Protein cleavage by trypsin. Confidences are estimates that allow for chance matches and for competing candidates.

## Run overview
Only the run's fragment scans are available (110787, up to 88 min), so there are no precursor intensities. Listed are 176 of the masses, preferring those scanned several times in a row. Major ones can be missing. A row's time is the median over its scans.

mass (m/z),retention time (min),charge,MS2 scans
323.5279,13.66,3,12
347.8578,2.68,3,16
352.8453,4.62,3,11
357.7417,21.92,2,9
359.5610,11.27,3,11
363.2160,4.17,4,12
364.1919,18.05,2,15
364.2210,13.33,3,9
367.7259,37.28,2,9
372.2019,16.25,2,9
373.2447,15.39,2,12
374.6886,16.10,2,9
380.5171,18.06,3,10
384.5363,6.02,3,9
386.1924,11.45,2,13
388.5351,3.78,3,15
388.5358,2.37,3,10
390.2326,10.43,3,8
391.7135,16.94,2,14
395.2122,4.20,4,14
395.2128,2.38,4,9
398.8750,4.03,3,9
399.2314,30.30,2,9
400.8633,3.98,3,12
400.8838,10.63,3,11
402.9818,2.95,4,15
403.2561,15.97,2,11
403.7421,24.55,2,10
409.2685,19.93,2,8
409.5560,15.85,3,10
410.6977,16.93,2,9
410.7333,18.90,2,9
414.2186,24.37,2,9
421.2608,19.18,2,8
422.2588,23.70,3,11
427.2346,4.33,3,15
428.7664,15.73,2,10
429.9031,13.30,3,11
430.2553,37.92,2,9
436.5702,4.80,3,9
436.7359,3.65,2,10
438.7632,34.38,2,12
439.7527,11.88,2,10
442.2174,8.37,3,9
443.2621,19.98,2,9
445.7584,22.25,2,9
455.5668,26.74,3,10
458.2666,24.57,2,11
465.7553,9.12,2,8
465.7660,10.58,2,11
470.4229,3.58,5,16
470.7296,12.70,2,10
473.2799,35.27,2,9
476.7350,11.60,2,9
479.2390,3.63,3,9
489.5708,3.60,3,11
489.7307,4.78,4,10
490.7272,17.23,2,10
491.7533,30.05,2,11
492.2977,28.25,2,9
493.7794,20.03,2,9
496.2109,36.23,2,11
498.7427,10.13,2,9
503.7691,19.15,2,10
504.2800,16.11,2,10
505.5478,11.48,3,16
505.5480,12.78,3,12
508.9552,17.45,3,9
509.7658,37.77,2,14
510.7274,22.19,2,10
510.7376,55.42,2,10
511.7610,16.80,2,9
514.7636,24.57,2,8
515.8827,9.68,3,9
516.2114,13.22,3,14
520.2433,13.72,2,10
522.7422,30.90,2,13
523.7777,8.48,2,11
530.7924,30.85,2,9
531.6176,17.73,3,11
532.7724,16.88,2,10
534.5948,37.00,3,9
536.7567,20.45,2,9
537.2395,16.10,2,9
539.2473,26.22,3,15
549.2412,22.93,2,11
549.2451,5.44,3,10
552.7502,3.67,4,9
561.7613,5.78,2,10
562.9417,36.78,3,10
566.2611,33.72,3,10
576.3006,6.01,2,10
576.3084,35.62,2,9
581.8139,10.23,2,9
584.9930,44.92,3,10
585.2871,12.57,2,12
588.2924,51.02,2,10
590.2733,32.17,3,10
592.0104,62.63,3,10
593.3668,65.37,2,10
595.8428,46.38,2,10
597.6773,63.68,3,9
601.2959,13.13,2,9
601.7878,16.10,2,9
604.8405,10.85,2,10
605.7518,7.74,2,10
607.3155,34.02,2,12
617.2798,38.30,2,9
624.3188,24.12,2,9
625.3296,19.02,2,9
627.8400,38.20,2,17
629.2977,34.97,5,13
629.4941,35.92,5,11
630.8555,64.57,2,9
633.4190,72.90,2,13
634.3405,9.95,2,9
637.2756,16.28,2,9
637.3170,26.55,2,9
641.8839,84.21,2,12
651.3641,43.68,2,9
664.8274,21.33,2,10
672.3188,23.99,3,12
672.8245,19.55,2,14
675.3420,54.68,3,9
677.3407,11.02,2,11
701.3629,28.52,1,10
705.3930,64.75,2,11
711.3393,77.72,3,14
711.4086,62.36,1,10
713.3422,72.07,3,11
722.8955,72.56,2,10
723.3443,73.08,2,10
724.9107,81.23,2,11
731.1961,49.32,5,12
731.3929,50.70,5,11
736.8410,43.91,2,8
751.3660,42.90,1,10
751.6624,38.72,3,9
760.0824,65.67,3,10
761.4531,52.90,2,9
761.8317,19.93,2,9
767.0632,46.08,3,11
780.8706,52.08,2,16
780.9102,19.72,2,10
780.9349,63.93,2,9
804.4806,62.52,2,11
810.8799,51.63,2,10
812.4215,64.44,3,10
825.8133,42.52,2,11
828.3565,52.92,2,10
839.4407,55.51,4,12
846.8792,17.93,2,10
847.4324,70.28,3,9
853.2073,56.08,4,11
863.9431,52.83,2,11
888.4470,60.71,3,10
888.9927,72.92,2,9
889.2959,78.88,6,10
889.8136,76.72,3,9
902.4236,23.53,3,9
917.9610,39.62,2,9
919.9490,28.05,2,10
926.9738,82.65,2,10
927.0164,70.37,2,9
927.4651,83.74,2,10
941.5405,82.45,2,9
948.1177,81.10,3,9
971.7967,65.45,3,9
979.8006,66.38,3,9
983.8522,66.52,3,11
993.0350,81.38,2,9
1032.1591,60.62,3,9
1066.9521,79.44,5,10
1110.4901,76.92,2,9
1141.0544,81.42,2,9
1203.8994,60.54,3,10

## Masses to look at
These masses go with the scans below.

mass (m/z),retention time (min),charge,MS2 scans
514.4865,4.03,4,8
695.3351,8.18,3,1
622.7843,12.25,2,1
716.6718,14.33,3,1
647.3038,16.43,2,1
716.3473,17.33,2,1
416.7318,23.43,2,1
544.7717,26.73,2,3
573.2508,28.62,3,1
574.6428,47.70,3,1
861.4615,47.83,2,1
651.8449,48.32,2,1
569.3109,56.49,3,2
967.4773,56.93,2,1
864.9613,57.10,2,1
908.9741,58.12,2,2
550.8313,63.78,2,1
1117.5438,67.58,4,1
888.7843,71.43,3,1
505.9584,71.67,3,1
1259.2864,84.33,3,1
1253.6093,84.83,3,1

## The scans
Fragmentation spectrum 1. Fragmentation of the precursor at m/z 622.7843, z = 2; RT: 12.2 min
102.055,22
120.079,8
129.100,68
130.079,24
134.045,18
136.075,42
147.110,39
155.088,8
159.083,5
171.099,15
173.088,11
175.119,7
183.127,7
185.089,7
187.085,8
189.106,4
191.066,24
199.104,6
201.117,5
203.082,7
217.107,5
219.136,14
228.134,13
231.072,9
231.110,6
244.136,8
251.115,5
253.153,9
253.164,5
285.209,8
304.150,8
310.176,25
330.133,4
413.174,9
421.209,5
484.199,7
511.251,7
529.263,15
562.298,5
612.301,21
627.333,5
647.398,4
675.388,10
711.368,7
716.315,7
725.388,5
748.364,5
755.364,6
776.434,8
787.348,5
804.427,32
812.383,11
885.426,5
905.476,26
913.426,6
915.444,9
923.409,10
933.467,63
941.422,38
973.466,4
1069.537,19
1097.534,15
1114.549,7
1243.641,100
What each peak is: imm. E 102.055, y1 134.045, y2 191.066, y3 304.150, b3 330.133, b5-H2O 511.251, b5 529.263, y7 716.315, b7 755.364, y8 787.348, b8 812.383, a9 913.426, y9 915.444, b9-H2O 923.409, b9 941.422
Candidate sequences:
#1 DDVKAPEGELGD [99%]

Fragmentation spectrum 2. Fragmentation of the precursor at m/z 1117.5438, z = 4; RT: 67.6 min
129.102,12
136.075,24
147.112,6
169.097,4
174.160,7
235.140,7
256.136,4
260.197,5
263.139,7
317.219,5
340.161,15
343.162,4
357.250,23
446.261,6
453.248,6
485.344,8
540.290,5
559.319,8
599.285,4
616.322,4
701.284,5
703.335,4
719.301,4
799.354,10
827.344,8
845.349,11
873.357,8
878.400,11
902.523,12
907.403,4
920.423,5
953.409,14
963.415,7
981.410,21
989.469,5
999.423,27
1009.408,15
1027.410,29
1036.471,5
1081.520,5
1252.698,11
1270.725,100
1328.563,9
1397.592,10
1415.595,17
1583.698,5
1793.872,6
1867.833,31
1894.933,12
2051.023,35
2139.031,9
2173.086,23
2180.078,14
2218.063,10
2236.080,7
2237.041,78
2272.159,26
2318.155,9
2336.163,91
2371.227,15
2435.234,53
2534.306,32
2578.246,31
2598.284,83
What each peak is: y1-H2O 129.102, imm. Y 136.075, y1 147.112, y2 260.197, int(PAGN) 340.161, int(VGEG) 343.162, y3 357.250, int(PAGNI) 453.248, y4 485.344, y18-H2O(2+) 1081.520, y14 1793.872, y15 1894.933, y17 2051.023, y19-CH4SO 2173.086, y18 2180.078, y20-CH4SO 2272.159, y20-H2O 2318.155, y20 2336.163, y21-CH4SO 2371.227, y21 2435.234, y22 2598.284
Candidate sequences:
#1 CTNGAVYLICEYSPAGNIYVVGEGVTDHYM[Oxidation]LYEQNVKPLK [40%]

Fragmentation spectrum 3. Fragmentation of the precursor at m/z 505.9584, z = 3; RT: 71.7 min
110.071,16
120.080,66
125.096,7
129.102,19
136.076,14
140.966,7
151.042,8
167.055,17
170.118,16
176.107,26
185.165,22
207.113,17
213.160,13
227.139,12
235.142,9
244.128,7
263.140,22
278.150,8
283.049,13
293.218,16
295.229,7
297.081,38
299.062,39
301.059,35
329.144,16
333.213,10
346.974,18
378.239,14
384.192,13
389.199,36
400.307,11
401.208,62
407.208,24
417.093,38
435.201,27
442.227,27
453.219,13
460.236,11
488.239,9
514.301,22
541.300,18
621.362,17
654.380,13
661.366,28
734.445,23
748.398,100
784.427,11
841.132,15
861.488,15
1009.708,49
What each peak is: imm. F 120.080, a2 185.165, b2 213.160, int(AEQ) 329.144, y3-NH3 384.192, y3 401.208, int(LAEQ) 442.227, y4 514.301, b5 541.300, b6 654.380, y5 661.366, y6 748.398, y7 861.488
Candidate sequences:
#1 VLAEQILSFLPER picked at isotope +1 [99%]

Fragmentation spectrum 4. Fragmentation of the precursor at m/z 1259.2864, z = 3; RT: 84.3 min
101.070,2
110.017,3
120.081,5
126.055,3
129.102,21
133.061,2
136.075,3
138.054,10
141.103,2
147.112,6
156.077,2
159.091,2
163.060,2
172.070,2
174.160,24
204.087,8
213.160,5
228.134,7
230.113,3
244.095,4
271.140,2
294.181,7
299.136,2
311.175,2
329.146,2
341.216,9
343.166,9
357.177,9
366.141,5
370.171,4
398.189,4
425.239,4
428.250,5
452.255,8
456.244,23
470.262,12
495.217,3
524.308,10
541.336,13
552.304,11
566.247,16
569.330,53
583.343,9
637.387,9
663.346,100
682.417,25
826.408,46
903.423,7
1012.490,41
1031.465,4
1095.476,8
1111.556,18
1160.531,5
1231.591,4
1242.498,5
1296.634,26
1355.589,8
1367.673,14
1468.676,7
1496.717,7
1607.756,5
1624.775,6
What each peak is: imm. Q 101.070, imm. F 120.081, y1-H2O 129.102, imm. Y 136.075, y1 147.112, imm. W 159.091, b2 213.160, int(NL) 228.134, int(EN) 244.095, y2 294.181, int(PNS) 299.136, int(QEA) 329.146, int(NLI) 341.216, int(ENL) 357.177, int(PNSA) 370.171, a4 428.250, y4 452.255, b4 456.244, int(ENLI) 470.262, int(PANPD) 495.217, a5 541.336, b5-NH3 552.304, b5 569.330, y6 663.346, b6 682.417, y7 826.408, y8 1012.490, y9 1111.556, y11 1296.634, y12 1367.673, y13 1496.717, y14-NH3 1607.756, y14 1624.775
Candidate sequences:
#1 IVENLIPADPANPDSTEM[Oxidation]LIQEAGQVWYPNSAFK picked at isotope +2 [55%]
#2 IVENLIP[Oxidation]ADPANPDSTEMLIQEAGQVWYPNSAFK picked at isotope +2 [10%]
#3 IVENLIPADP[Oxidation]ANPDSTEMLIQEAGQVWYPNSAFK picked at isotope +2 [10%]
#4 IVENLIPADPANP[Oxidation]DSTEMLIQEAGQVWYPNSAFK picked at isotope +2 [10%]

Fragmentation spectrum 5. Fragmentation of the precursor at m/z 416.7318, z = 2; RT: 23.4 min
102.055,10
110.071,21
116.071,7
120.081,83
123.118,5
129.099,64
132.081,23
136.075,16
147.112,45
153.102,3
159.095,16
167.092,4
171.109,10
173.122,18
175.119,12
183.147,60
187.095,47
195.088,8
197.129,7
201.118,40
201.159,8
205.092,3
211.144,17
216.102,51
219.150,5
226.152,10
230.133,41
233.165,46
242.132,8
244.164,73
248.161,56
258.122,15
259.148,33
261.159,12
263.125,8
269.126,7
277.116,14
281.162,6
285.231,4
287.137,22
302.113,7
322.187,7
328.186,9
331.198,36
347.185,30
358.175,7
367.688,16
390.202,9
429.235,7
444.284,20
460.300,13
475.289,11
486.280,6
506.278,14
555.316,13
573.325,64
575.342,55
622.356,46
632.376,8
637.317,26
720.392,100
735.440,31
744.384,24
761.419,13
What each peak is: nothing assigned
Candidate sequences: unassigned

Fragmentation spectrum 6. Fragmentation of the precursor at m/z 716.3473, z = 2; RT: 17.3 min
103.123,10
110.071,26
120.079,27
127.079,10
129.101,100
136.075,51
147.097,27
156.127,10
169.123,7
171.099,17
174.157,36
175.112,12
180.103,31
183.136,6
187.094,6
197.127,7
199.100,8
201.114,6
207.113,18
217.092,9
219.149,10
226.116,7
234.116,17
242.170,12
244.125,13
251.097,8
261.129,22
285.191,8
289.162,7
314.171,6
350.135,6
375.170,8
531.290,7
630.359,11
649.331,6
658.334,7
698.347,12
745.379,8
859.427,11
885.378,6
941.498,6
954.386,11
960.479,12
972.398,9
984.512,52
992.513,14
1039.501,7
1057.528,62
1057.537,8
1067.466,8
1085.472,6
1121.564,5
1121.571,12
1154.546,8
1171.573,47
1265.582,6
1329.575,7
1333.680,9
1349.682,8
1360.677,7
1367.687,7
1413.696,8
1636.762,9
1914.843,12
What each peak is: b2 261.129, y2 289.162, b3 375.170, y4 531.290, y5 630.359, y6 745.379, y7 859.427, y8 960.479, y9 1057.528, y10-NH3 1154.546, y10 1171.573
Candidate sequences:
#1 IM[Oxidation]NPTNDVLENR [99%]

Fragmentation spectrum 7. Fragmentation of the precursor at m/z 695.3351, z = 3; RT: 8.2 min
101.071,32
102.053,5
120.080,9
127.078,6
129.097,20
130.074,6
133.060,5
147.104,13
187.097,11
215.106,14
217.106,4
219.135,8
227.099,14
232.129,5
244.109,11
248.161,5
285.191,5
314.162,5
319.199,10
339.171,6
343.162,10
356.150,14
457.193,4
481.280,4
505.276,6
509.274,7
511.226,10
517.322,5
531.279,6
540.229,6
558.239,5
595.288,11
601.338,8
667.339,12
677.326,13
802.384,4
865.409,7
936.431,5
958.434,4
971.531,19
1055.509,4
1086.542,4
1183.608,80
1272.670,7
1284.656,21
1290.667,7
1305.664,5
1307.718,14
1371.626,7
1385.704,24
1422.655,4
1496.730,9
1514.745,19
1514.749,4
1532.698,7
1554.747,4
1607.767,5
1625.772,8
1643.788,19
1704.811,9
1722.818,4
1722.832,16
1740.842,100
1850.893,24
What each peak is: imm. Q 101.071, b2 215.106, y2 248.161, y3 319.199, b3 343.162, int(PEET) 457.193, y5 531.279, int(PEETT) 558.239, y9 971.531, y11 1183.608, y12 1284.656, y13 1385.704, y14-H2O 1496.730, y14 1514.745, y15-H2O 1625.772, y15 1643.788, y16-H2O 1722.832, y16 1740.842, y17-H2O 1850.893
Candidate sequences:
#1 VDQPEETTPDNGRLPDATK picked at isotope +1 [99%]

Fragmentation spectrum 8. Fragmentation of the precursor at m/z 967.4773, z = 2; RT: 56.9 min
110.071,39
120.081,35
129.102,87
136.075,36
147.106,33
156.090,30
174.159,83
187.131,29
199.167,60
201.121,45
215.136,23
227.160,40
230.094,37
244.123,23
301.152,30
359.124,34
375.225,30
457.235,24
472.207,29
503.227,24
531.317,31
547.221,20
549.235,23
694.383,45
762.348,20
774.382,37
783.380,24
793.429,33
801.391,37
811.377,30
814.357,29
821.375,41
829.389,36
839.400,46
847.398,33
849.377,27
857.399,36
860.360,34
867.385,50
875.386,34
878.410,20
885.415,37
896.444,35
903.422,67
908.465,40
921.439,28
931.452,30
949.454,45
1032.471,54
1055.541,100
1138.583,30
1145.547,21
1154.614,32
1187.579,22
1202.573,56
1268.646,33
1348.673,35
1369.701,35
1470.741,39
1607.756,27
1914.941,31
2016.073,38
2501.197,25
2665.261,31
What each peak is: imm. F 120.081, y1-H2O 129.102, imm. Y 136.075, b3 301.152, y3 375.225, y5 531.317, y6 694.383, b7-H2O 762.348, y8 908.465, y9 1055.541, y10 1154.614, y11 1268.646, y12 1369.701, y13 1470.741
Candidate sequences:
#1 VSNYTTNVFDVYGVIDK [99%]

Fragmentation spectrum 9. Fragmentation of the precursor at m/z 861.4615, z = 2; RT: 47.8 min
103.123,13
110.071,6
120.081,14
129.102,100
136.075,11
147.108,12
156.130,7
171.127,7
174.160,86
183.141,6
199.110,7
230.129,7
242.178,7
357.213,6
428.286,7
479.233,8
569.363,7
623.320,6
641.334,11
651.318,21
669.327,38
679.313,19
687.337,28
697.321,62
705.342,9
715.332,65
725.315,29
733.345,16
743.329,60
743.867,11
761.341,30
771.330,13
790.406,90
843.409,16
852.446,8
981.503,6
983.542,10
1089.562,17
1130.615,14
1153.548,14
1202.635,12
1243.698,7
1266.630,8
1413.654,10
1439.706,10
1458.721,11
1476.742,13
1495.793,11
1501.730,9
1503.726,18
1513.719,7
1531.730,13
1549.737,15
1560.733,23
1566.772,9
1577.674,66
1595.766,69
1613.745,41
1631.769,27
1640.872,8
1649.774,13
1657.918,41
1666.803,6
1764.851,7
What each peak is: imm. F 120.081, y1-H2O 129.102, b3 357.213, y4 479.233, b5 569.363, precursor-H2O(2+) 852.446, y8 981.503, b9 983.542, y10-CH4SO 1089.562, b10 1130.615, y10 1153.548, y11-CH4SO 1202.635, b11 1243.698, y11 1266.630
Candidate sequences:
#1 KLDVLGDEIFINAM[Oxidation]K [90%]

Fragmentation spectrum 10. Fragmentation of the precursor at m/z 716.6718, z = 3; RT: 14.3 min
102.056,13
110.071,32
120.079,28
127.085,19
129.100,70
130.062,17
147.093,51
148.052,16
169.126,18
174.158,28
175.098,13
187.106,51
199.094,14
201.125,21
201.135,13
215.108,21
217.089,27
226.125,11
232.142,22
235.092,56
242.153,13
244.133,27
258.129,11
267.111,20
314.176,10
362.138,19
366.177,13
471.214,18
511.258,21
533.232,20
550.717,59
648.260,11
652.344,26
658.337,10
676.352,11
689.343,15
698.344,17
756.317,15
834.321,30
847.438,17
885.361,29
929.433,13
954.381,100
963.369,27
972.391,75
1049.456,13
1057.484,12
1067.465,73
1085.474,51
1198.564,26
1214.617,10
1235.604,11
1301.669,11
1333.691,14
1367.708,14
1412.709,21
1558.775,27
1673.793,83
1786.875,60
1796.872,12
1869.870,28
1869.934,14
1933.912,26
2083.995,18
What each peak is: imm. E 102.056, imm. F 120.079, a2 187.106, b3 362.138, y10 1214.617, y11 1301.669, y12-NH3 1412.709, y13 1558.775, y14 1673.793, y15 1786.875, y16 1933.912
Candidate sequences:
#1 DVM[Oxidation]IDEQSPRPNQQAFEK [45%]

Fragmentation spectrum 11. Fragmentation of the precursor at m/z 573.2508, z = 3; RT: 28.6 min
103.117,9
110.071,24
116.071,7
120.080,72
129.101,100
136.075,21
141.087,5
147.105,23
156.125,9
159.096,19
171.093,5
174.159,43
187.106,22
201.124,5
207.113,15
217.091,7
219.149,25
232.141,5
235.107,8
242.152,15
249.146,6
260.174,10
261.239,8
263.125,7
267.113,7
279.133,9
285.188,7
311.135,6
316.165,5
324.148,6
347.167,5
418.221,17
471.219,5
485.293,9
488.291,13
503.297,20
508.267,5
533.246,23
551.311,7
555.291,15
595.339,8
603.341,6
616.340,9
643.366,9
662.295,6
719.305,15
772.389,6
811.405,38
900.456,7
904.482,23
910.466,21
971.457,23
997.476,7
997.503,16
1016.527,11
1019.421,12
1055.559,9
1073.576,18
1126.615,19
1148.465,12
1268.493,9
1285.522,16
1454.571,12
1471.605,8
What each peak is: imm. H 110.071, imm. F 120.080, a2 219.149, y3 418.221, int(FWH) 471.219, y4 533.246, y5 662.295, y9 1019.421, y10 1148.465, y11-NH3 1268.493, y11 1285.522, y12-NH3 1454.571, y12 1471.605
Candidate sequences:
#1 VFWHEGENGEDGRW [99%]

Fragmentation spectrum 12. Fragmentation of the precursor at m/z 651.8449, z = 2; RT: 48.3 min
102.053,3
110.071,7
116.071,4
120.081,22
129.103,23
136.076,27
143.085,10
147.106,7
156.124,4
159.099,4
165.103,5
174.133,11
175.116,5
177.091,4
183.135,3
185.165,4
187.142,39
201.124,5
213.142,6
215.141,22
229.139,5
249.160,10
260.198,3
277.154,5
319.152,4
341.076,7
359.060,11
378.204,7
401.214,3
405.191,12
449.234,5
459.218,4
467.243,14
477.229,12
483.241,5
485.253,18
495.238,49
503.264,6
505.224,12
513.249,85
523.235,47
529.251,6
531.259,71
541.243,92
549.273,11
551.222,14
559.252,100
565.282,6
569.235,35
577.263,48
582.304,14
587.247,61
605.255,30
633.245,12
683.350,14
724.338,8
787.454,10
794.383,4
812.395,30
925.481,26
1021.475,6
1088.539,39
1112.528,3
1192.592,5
What each peak is: imm. F 120.081, imm. Y 136.076, y1 175.116, a2 187.142, b2 215.141, b3 378.204, y3-H2O 467.243, y3 485.253, y4-NH3 565.282, y4 582.304, y5 683.350, y6-H2O 794.383, y6 812.395, y7 925.481, y8 1088.539
Candidate sequences:
#1 TLYLETPYFR [90%]

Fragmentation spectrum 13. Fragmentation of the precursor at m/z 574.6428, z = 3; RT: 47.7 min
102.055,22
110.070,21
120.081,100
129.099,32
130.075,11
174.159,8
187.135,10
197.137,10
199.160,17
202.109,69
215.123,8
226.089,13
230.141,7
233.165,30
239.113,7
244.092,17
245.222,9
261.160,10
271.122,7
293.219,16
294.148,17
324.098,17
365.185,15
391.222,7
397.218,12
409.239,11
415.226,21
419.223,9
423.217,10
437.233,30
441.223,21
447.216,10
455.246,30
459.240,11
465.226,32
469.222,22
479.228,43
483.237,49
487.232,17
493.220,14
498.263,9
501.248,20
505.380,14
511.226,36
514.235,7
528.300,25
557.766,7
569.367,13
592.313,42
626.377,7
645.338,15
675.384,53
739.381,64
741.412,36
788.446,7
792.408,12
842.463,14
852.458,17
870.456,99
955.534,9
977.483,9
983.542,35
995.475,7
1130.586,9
Same neutral mass as scan 9, at another charge and at about the same time. Recurring here: that scan's b5, b9 and y4.
What each peak is: imm. E 102.055, imm. F 120.081, y2 294.148, y3 365.185, y4 479.228, b5 569.367, y5 592.313, y6-CH4SO 675.384, y6 739.381, b7 741.412, a8 842.463, y7 852.458, b8 870.456, b9 983.542
Candidate sequences:
#1 KLDVLGDEIFINAM[Oxidation]K [99%]

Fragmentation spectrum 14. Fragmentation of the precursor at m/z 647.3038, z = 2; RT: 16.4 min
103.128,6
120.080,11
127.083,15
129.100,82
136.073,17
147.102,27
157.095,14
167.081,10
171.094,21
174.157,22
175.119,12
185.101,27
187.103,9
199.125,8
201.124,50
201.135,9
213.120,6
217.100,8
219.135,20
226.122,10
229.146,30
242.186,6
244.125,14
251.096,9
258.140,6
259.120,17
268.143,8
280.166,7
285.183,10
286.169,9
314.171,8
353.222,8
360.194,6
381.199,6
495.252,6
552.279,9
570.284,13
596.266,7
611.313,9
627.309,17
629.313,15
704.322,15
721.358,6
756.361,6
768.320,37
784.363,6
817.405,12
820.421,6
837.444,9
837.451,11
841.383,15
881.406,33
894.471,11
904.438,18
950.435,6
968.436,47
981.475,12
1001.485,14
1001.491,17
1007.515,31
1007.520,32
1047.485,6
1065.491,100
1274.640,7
What each peak is: a2 201.124, y5 596.266, y7-CH4SO 704.322, y7 768.320, y8-CH4SO 817.405, y8 881.406, y9-CH4SO 904.438, y9-H2O 950.435, y9 968.436, y10-CH4SO 1001.491, y10-H2O 1047.485, y10 1065.491
Candidate sequences:
#1 DIPSLGDM[Oxidation]NTSK [85%]

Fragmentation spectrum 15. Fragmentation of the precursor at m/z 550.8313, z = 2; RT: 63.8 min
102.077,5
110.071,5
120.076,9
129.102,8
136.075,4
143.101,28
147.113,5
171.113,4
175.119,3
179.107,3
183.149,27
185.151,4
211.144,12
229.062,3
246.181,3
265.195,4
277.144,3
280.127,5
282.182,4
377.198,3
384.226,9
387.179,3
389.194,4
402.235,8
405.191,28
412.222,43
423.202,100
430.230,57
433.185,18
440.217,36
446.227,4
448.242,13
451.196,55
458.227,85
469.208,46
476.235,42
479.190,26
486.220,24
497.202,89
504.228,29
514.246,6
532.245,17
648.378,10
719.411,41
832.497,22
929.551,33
What each peak is: y1-H2O 129.102, y1 147.113, b2 171.113, y2 246.181, y6 648.378, y7 719.411, y8 832.497, y9 929.551
Candidate sequences:
#1 GIPLASIVCVK picked at isotope +1 [90%]

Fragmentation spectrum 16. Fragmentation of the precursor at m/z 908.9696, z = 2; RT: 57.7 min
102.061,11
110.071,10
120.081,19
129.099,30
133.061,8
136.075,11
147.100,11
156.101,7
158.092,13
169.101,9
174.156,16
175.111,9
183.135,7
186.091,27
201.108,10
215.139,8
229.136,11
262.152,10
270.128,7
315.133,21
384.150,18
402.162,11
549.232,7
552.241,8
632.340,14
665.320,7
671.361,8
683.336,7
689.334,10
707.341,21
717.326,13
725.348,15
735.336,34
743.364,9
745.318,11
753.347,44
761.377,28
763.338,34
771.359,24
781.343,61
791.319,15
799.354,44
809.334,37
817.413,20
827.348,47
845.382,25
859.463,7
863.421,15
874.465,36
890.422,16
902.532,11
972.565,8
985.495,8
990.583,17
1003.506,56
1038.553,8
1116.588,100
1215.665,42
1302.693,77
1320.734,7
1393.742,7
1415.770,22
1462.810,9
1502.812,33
What each peak is: a2 158.092, b2 186.091, y2 262.152, b3 315.133, b4-H2O 384.150, b4 402.162, y5 632.340, b7-H2O 683.336, y6-H2O 743.364, y6 761.377, y7 874.465, y8-H2O 985.495, y8 1003.506, b10-H2O 1038.553, y9 1116.588, y10 1215.665, y11 1302.693, y12 1415.770, y13 1502.812
Candidate sequences:
#1 NAESLSVLEIEQEISR [99%]

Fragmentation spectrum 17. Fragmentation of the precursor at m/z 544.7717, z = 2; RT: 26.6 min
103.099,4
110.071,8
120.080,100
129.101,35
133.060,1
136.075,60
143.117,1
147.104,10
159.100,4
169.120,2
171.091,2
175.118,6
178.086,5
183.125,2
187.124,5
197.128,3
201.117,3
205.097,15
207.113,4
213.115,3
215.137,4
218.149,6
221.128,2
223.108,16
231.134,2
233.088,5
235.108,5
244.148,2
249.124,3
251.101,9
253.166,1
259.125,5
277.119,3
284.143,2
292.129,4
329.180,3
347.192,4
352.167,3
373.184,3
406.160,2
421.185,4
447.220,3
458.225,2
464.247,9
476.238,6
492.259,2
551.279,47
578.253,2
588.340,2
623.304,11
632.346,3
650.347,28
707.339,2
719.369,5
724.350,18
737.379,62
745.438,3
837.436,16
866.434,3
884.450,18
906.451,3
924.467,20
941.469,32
What each peak is: imm. F 120.080, y1 175.118, b2 205.097, int(FS-CO) 207.113, int(FS) 235.108, int(GFS) 292.129, b3 352.167, b4-H2O 421.185, y4-NH3 447.220, y4 464.247, y5 551.279, y6 650.347, y7-H2O 719.369, y7 737.379, y8-H2O 866.434, y8 884.450, y9 941.469
Candidate sequences:
#1 FGFSVSSTTR [99%]

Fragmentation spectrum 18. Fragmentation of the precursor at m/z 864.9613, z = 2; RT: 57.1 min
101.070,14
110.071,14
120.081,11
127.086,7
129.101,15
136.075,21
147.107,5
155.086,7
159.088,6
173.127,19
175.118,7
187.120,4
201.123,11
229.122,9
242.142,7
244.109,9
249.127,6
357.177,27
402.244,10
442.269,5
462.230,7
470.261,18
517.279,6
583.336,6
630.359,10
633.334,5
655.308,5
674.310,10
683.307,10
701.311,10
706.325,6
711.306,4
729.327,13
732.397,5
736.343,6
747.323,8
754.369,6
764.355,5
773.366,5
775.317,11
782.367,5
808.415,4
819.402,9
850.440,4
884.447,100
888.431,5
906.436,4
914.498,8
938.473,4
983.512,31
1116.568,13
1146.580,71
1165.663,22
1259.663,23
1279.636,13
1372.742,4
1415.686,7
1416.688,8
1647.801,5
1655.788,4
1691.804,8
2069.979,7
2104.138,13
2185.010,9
What each peak is: imm. Q 101.070, imm. Y 136.075, y1 175.118, a2 201.123, b2 229.122, b3 357.177, a4 442.269, y4 462.230, b4 470.261, y6 674.310, y14(2+) 808.415, y8 884.447, y9 983.512, y10 1146.580, y11 1259.663, y12 1372.742
Candidate sequences:
#1 LDQLIYVPLPDETGR [99%]

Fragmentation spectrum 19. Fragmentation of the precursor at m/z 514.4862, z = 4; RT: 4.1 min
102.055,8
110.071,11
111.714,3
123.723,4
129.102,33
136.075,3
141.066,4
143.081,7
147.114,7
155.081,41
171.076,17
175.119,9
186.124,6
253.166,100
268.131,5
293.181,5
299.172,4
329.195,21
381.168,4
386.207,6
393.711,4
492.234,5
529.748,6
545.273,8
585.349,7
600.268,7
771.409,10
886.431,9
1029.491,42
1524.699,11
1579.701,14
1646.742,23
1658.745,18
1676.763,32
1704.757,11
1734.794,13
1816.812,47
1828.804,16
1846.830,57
What each peak is: nothing assigned
Candidate sequences: unknown

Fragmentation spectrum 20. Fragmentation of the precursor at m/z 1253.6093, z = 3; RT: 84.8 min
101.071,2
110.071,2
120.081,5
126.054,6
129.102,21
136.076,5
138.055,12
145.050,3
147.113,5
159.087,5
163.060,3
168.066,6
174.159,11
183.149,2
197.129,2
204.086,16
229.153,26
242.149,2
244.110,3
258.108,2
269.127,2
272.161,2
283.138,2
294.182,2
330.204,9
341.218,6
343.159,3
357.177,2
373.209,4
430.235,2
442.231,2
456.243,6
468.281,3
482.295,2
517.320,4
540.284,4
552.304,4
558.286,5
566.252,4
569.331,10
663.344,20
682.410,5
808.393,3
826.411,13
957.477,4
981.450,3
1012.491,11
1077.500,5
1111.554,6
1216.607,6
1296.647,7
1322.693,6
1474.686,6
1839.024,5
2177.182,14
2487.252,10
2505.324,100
What each peak is: imm. Q 101.071, imm. F 120.081, y1-H2O 129.102, imm. Y 136.076, y1 147.113, int(EAG) 258.108, y2 294.182, int(NLI) 341.218, int(VEN) 343.159, int(ENL) 357.177, int(IQEA) 442.231, b4 456.243, b5-NH3 552.304, b5 569.331, y6 663.344, b6 682.410, y7-H2O 808.393, y7 826.411, y8 1012.491, y9 1111.554, y11 1296.647
Candidate sequences:
#1 IVENLIPADPAN[Deamidated]PDSTEMLIQEAGQVWYPNSAFK [60%]
#2 IVENLIPADPANPDSTEMLIQ[Deamidated]EAGQVWYPNSAFK [15%]
#3 IVENLIPADPANPDSTEMLIQEAGQVWYPNSAFK picked at isotope +1 [10%]

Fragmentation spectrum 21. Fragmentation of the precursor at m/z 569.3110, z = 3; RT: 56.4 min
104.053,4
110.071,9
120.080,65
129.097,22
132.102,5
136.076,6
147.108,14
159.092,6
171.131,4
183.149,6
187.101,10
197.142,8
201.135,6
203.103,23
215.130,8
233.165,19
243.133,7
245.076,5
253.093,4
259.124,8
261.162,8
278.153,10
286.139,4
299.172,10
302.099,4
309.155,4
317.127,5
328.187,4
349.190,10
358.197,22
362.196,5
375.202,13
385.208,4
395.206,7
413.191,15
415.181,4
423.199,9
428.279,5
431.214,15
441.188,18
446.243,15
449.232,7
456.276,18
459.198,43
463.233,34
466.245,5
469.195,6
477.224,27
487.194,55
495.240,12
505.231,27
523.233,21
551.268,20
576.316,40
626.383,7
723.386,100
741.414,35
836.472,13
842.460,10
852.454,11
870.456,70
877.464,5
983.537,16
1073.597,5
Compared with scan 13, this peptide measures about 16.00 Da lighter. Shared peaks include that scan's b7, b8 and b9. Moved by the same mass: scan 13's y2 to 278.153, y3 to 349.190, y4 to 463.233, y5 to 576.316, y6 to 723.386.
What each peak is: imm. M 104.053, imm. F 120.080, int(EI) 243.133, int(DE) 245.076, y2 278.153, int(LGD) 286.139, int(INA) 299.172, int(GDE) 302.099, int(NAM) 317.127, int(LDV) 328.187, y3 349.190, y6(2+) 362.196, int(FIN) 375.202, int(DVLG) 385.208, int(LGDE) 415.181, b4 456.276, y4 463.233, int(DEIF) 505.231, y5 576.316, b6 626.383, y6 723.386, b7 741.414, y7 836.472, a8 842.460, b8 870.456, b9 983.537
Candidate sequences:
#1 KLDVLGDEIFINAMK [99%]

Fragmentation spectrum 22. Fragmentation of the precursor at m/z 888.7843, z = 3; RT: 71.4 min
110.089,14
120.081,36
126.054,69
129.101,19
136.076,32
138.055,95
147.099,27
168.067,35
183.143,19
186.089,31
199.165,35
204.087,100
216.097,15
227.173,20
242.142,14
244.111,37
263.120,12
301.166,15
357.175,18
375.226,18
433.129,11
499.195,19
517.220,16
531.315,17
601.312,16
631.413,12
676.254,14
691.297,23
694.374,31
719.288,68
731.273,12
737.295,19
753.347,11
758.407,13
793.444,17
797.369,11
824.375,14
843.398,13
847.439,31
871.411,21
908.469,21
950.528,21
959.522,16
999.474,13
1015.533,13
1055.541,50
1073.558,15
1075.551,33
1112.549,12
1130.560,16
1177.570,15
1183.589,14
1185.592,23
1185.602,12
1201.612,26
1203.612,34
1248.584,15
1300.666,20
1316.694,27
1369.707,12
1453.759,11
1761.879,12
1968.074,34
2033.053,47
What each peak is: y1-H2O 129.101, b2 227.173, y7 847.439, y9 1075.551, y10-H2O 1185.602, y10 1203.612, b12 1248.584, y11 1316.694
Candidate sequences:
#1 ILSTLSNADM[Oxidation]DAVIQDLSEIEIEK picked at isotope +1 [90%]

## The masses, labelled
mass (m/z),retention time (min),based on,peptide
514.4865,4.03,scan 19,unlabelled
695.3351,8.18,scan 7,VDQPEETTPDNGRLPDATK picked at isotope +1
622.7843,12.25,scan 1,DDVKAPEGELGD
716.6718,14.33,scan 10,DVM[Oxidation]IDEQSPRPNQQAFEK (only a guess)
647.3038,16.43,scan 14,DIPSLGDM[Oxidation]NTSK
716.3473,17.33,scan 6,IM[Oxidation]NPTNDVLENR
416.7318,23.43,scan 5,unlabelled
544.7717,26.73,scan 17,FGFSVSSTTR
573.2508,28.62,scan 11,VFWHEGENGEDGRW
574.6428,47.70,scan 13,KLDVLGDEIFINAM[Oxidation]K
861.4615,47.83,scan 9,KLDVLGDEIFINAM[Oxidation]K
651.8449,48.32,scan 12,TLYLETPYFR
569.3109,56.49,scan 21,KLDVLGDEIFINAMK
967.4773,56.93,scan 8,VSNYTTNVFDVYGVIDK
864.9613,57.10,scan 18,LDQLIYVPLPDETGR
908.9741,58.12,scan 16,NAESLSVLEIEQEISR
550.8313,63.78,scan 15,GIPLASIVCVK picked at isotope +1
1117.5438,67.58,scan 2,CTNGAVYLICEYSPAGNIYVVGEGVTDHYM[Oxidation]LYEQNVKPLK (only a guess)
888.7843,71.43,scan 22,ILSTLSNADM[Oxidation]DAVIQDLSEIEIEK picked at isotope +1
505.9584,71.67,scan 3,VLAEQILSFLPER picked at isotope +1
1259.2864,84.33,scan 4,IVENLIPADPANPDSTEM[Oxidation]LIQEAGQVWYPNSAFK picked at isotope +2 (site uncertain)
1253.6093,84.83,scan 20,IVENLIPADPAN[Deamidated]PDSTEMLIQEAGQVWYPNSAFK (uncertain)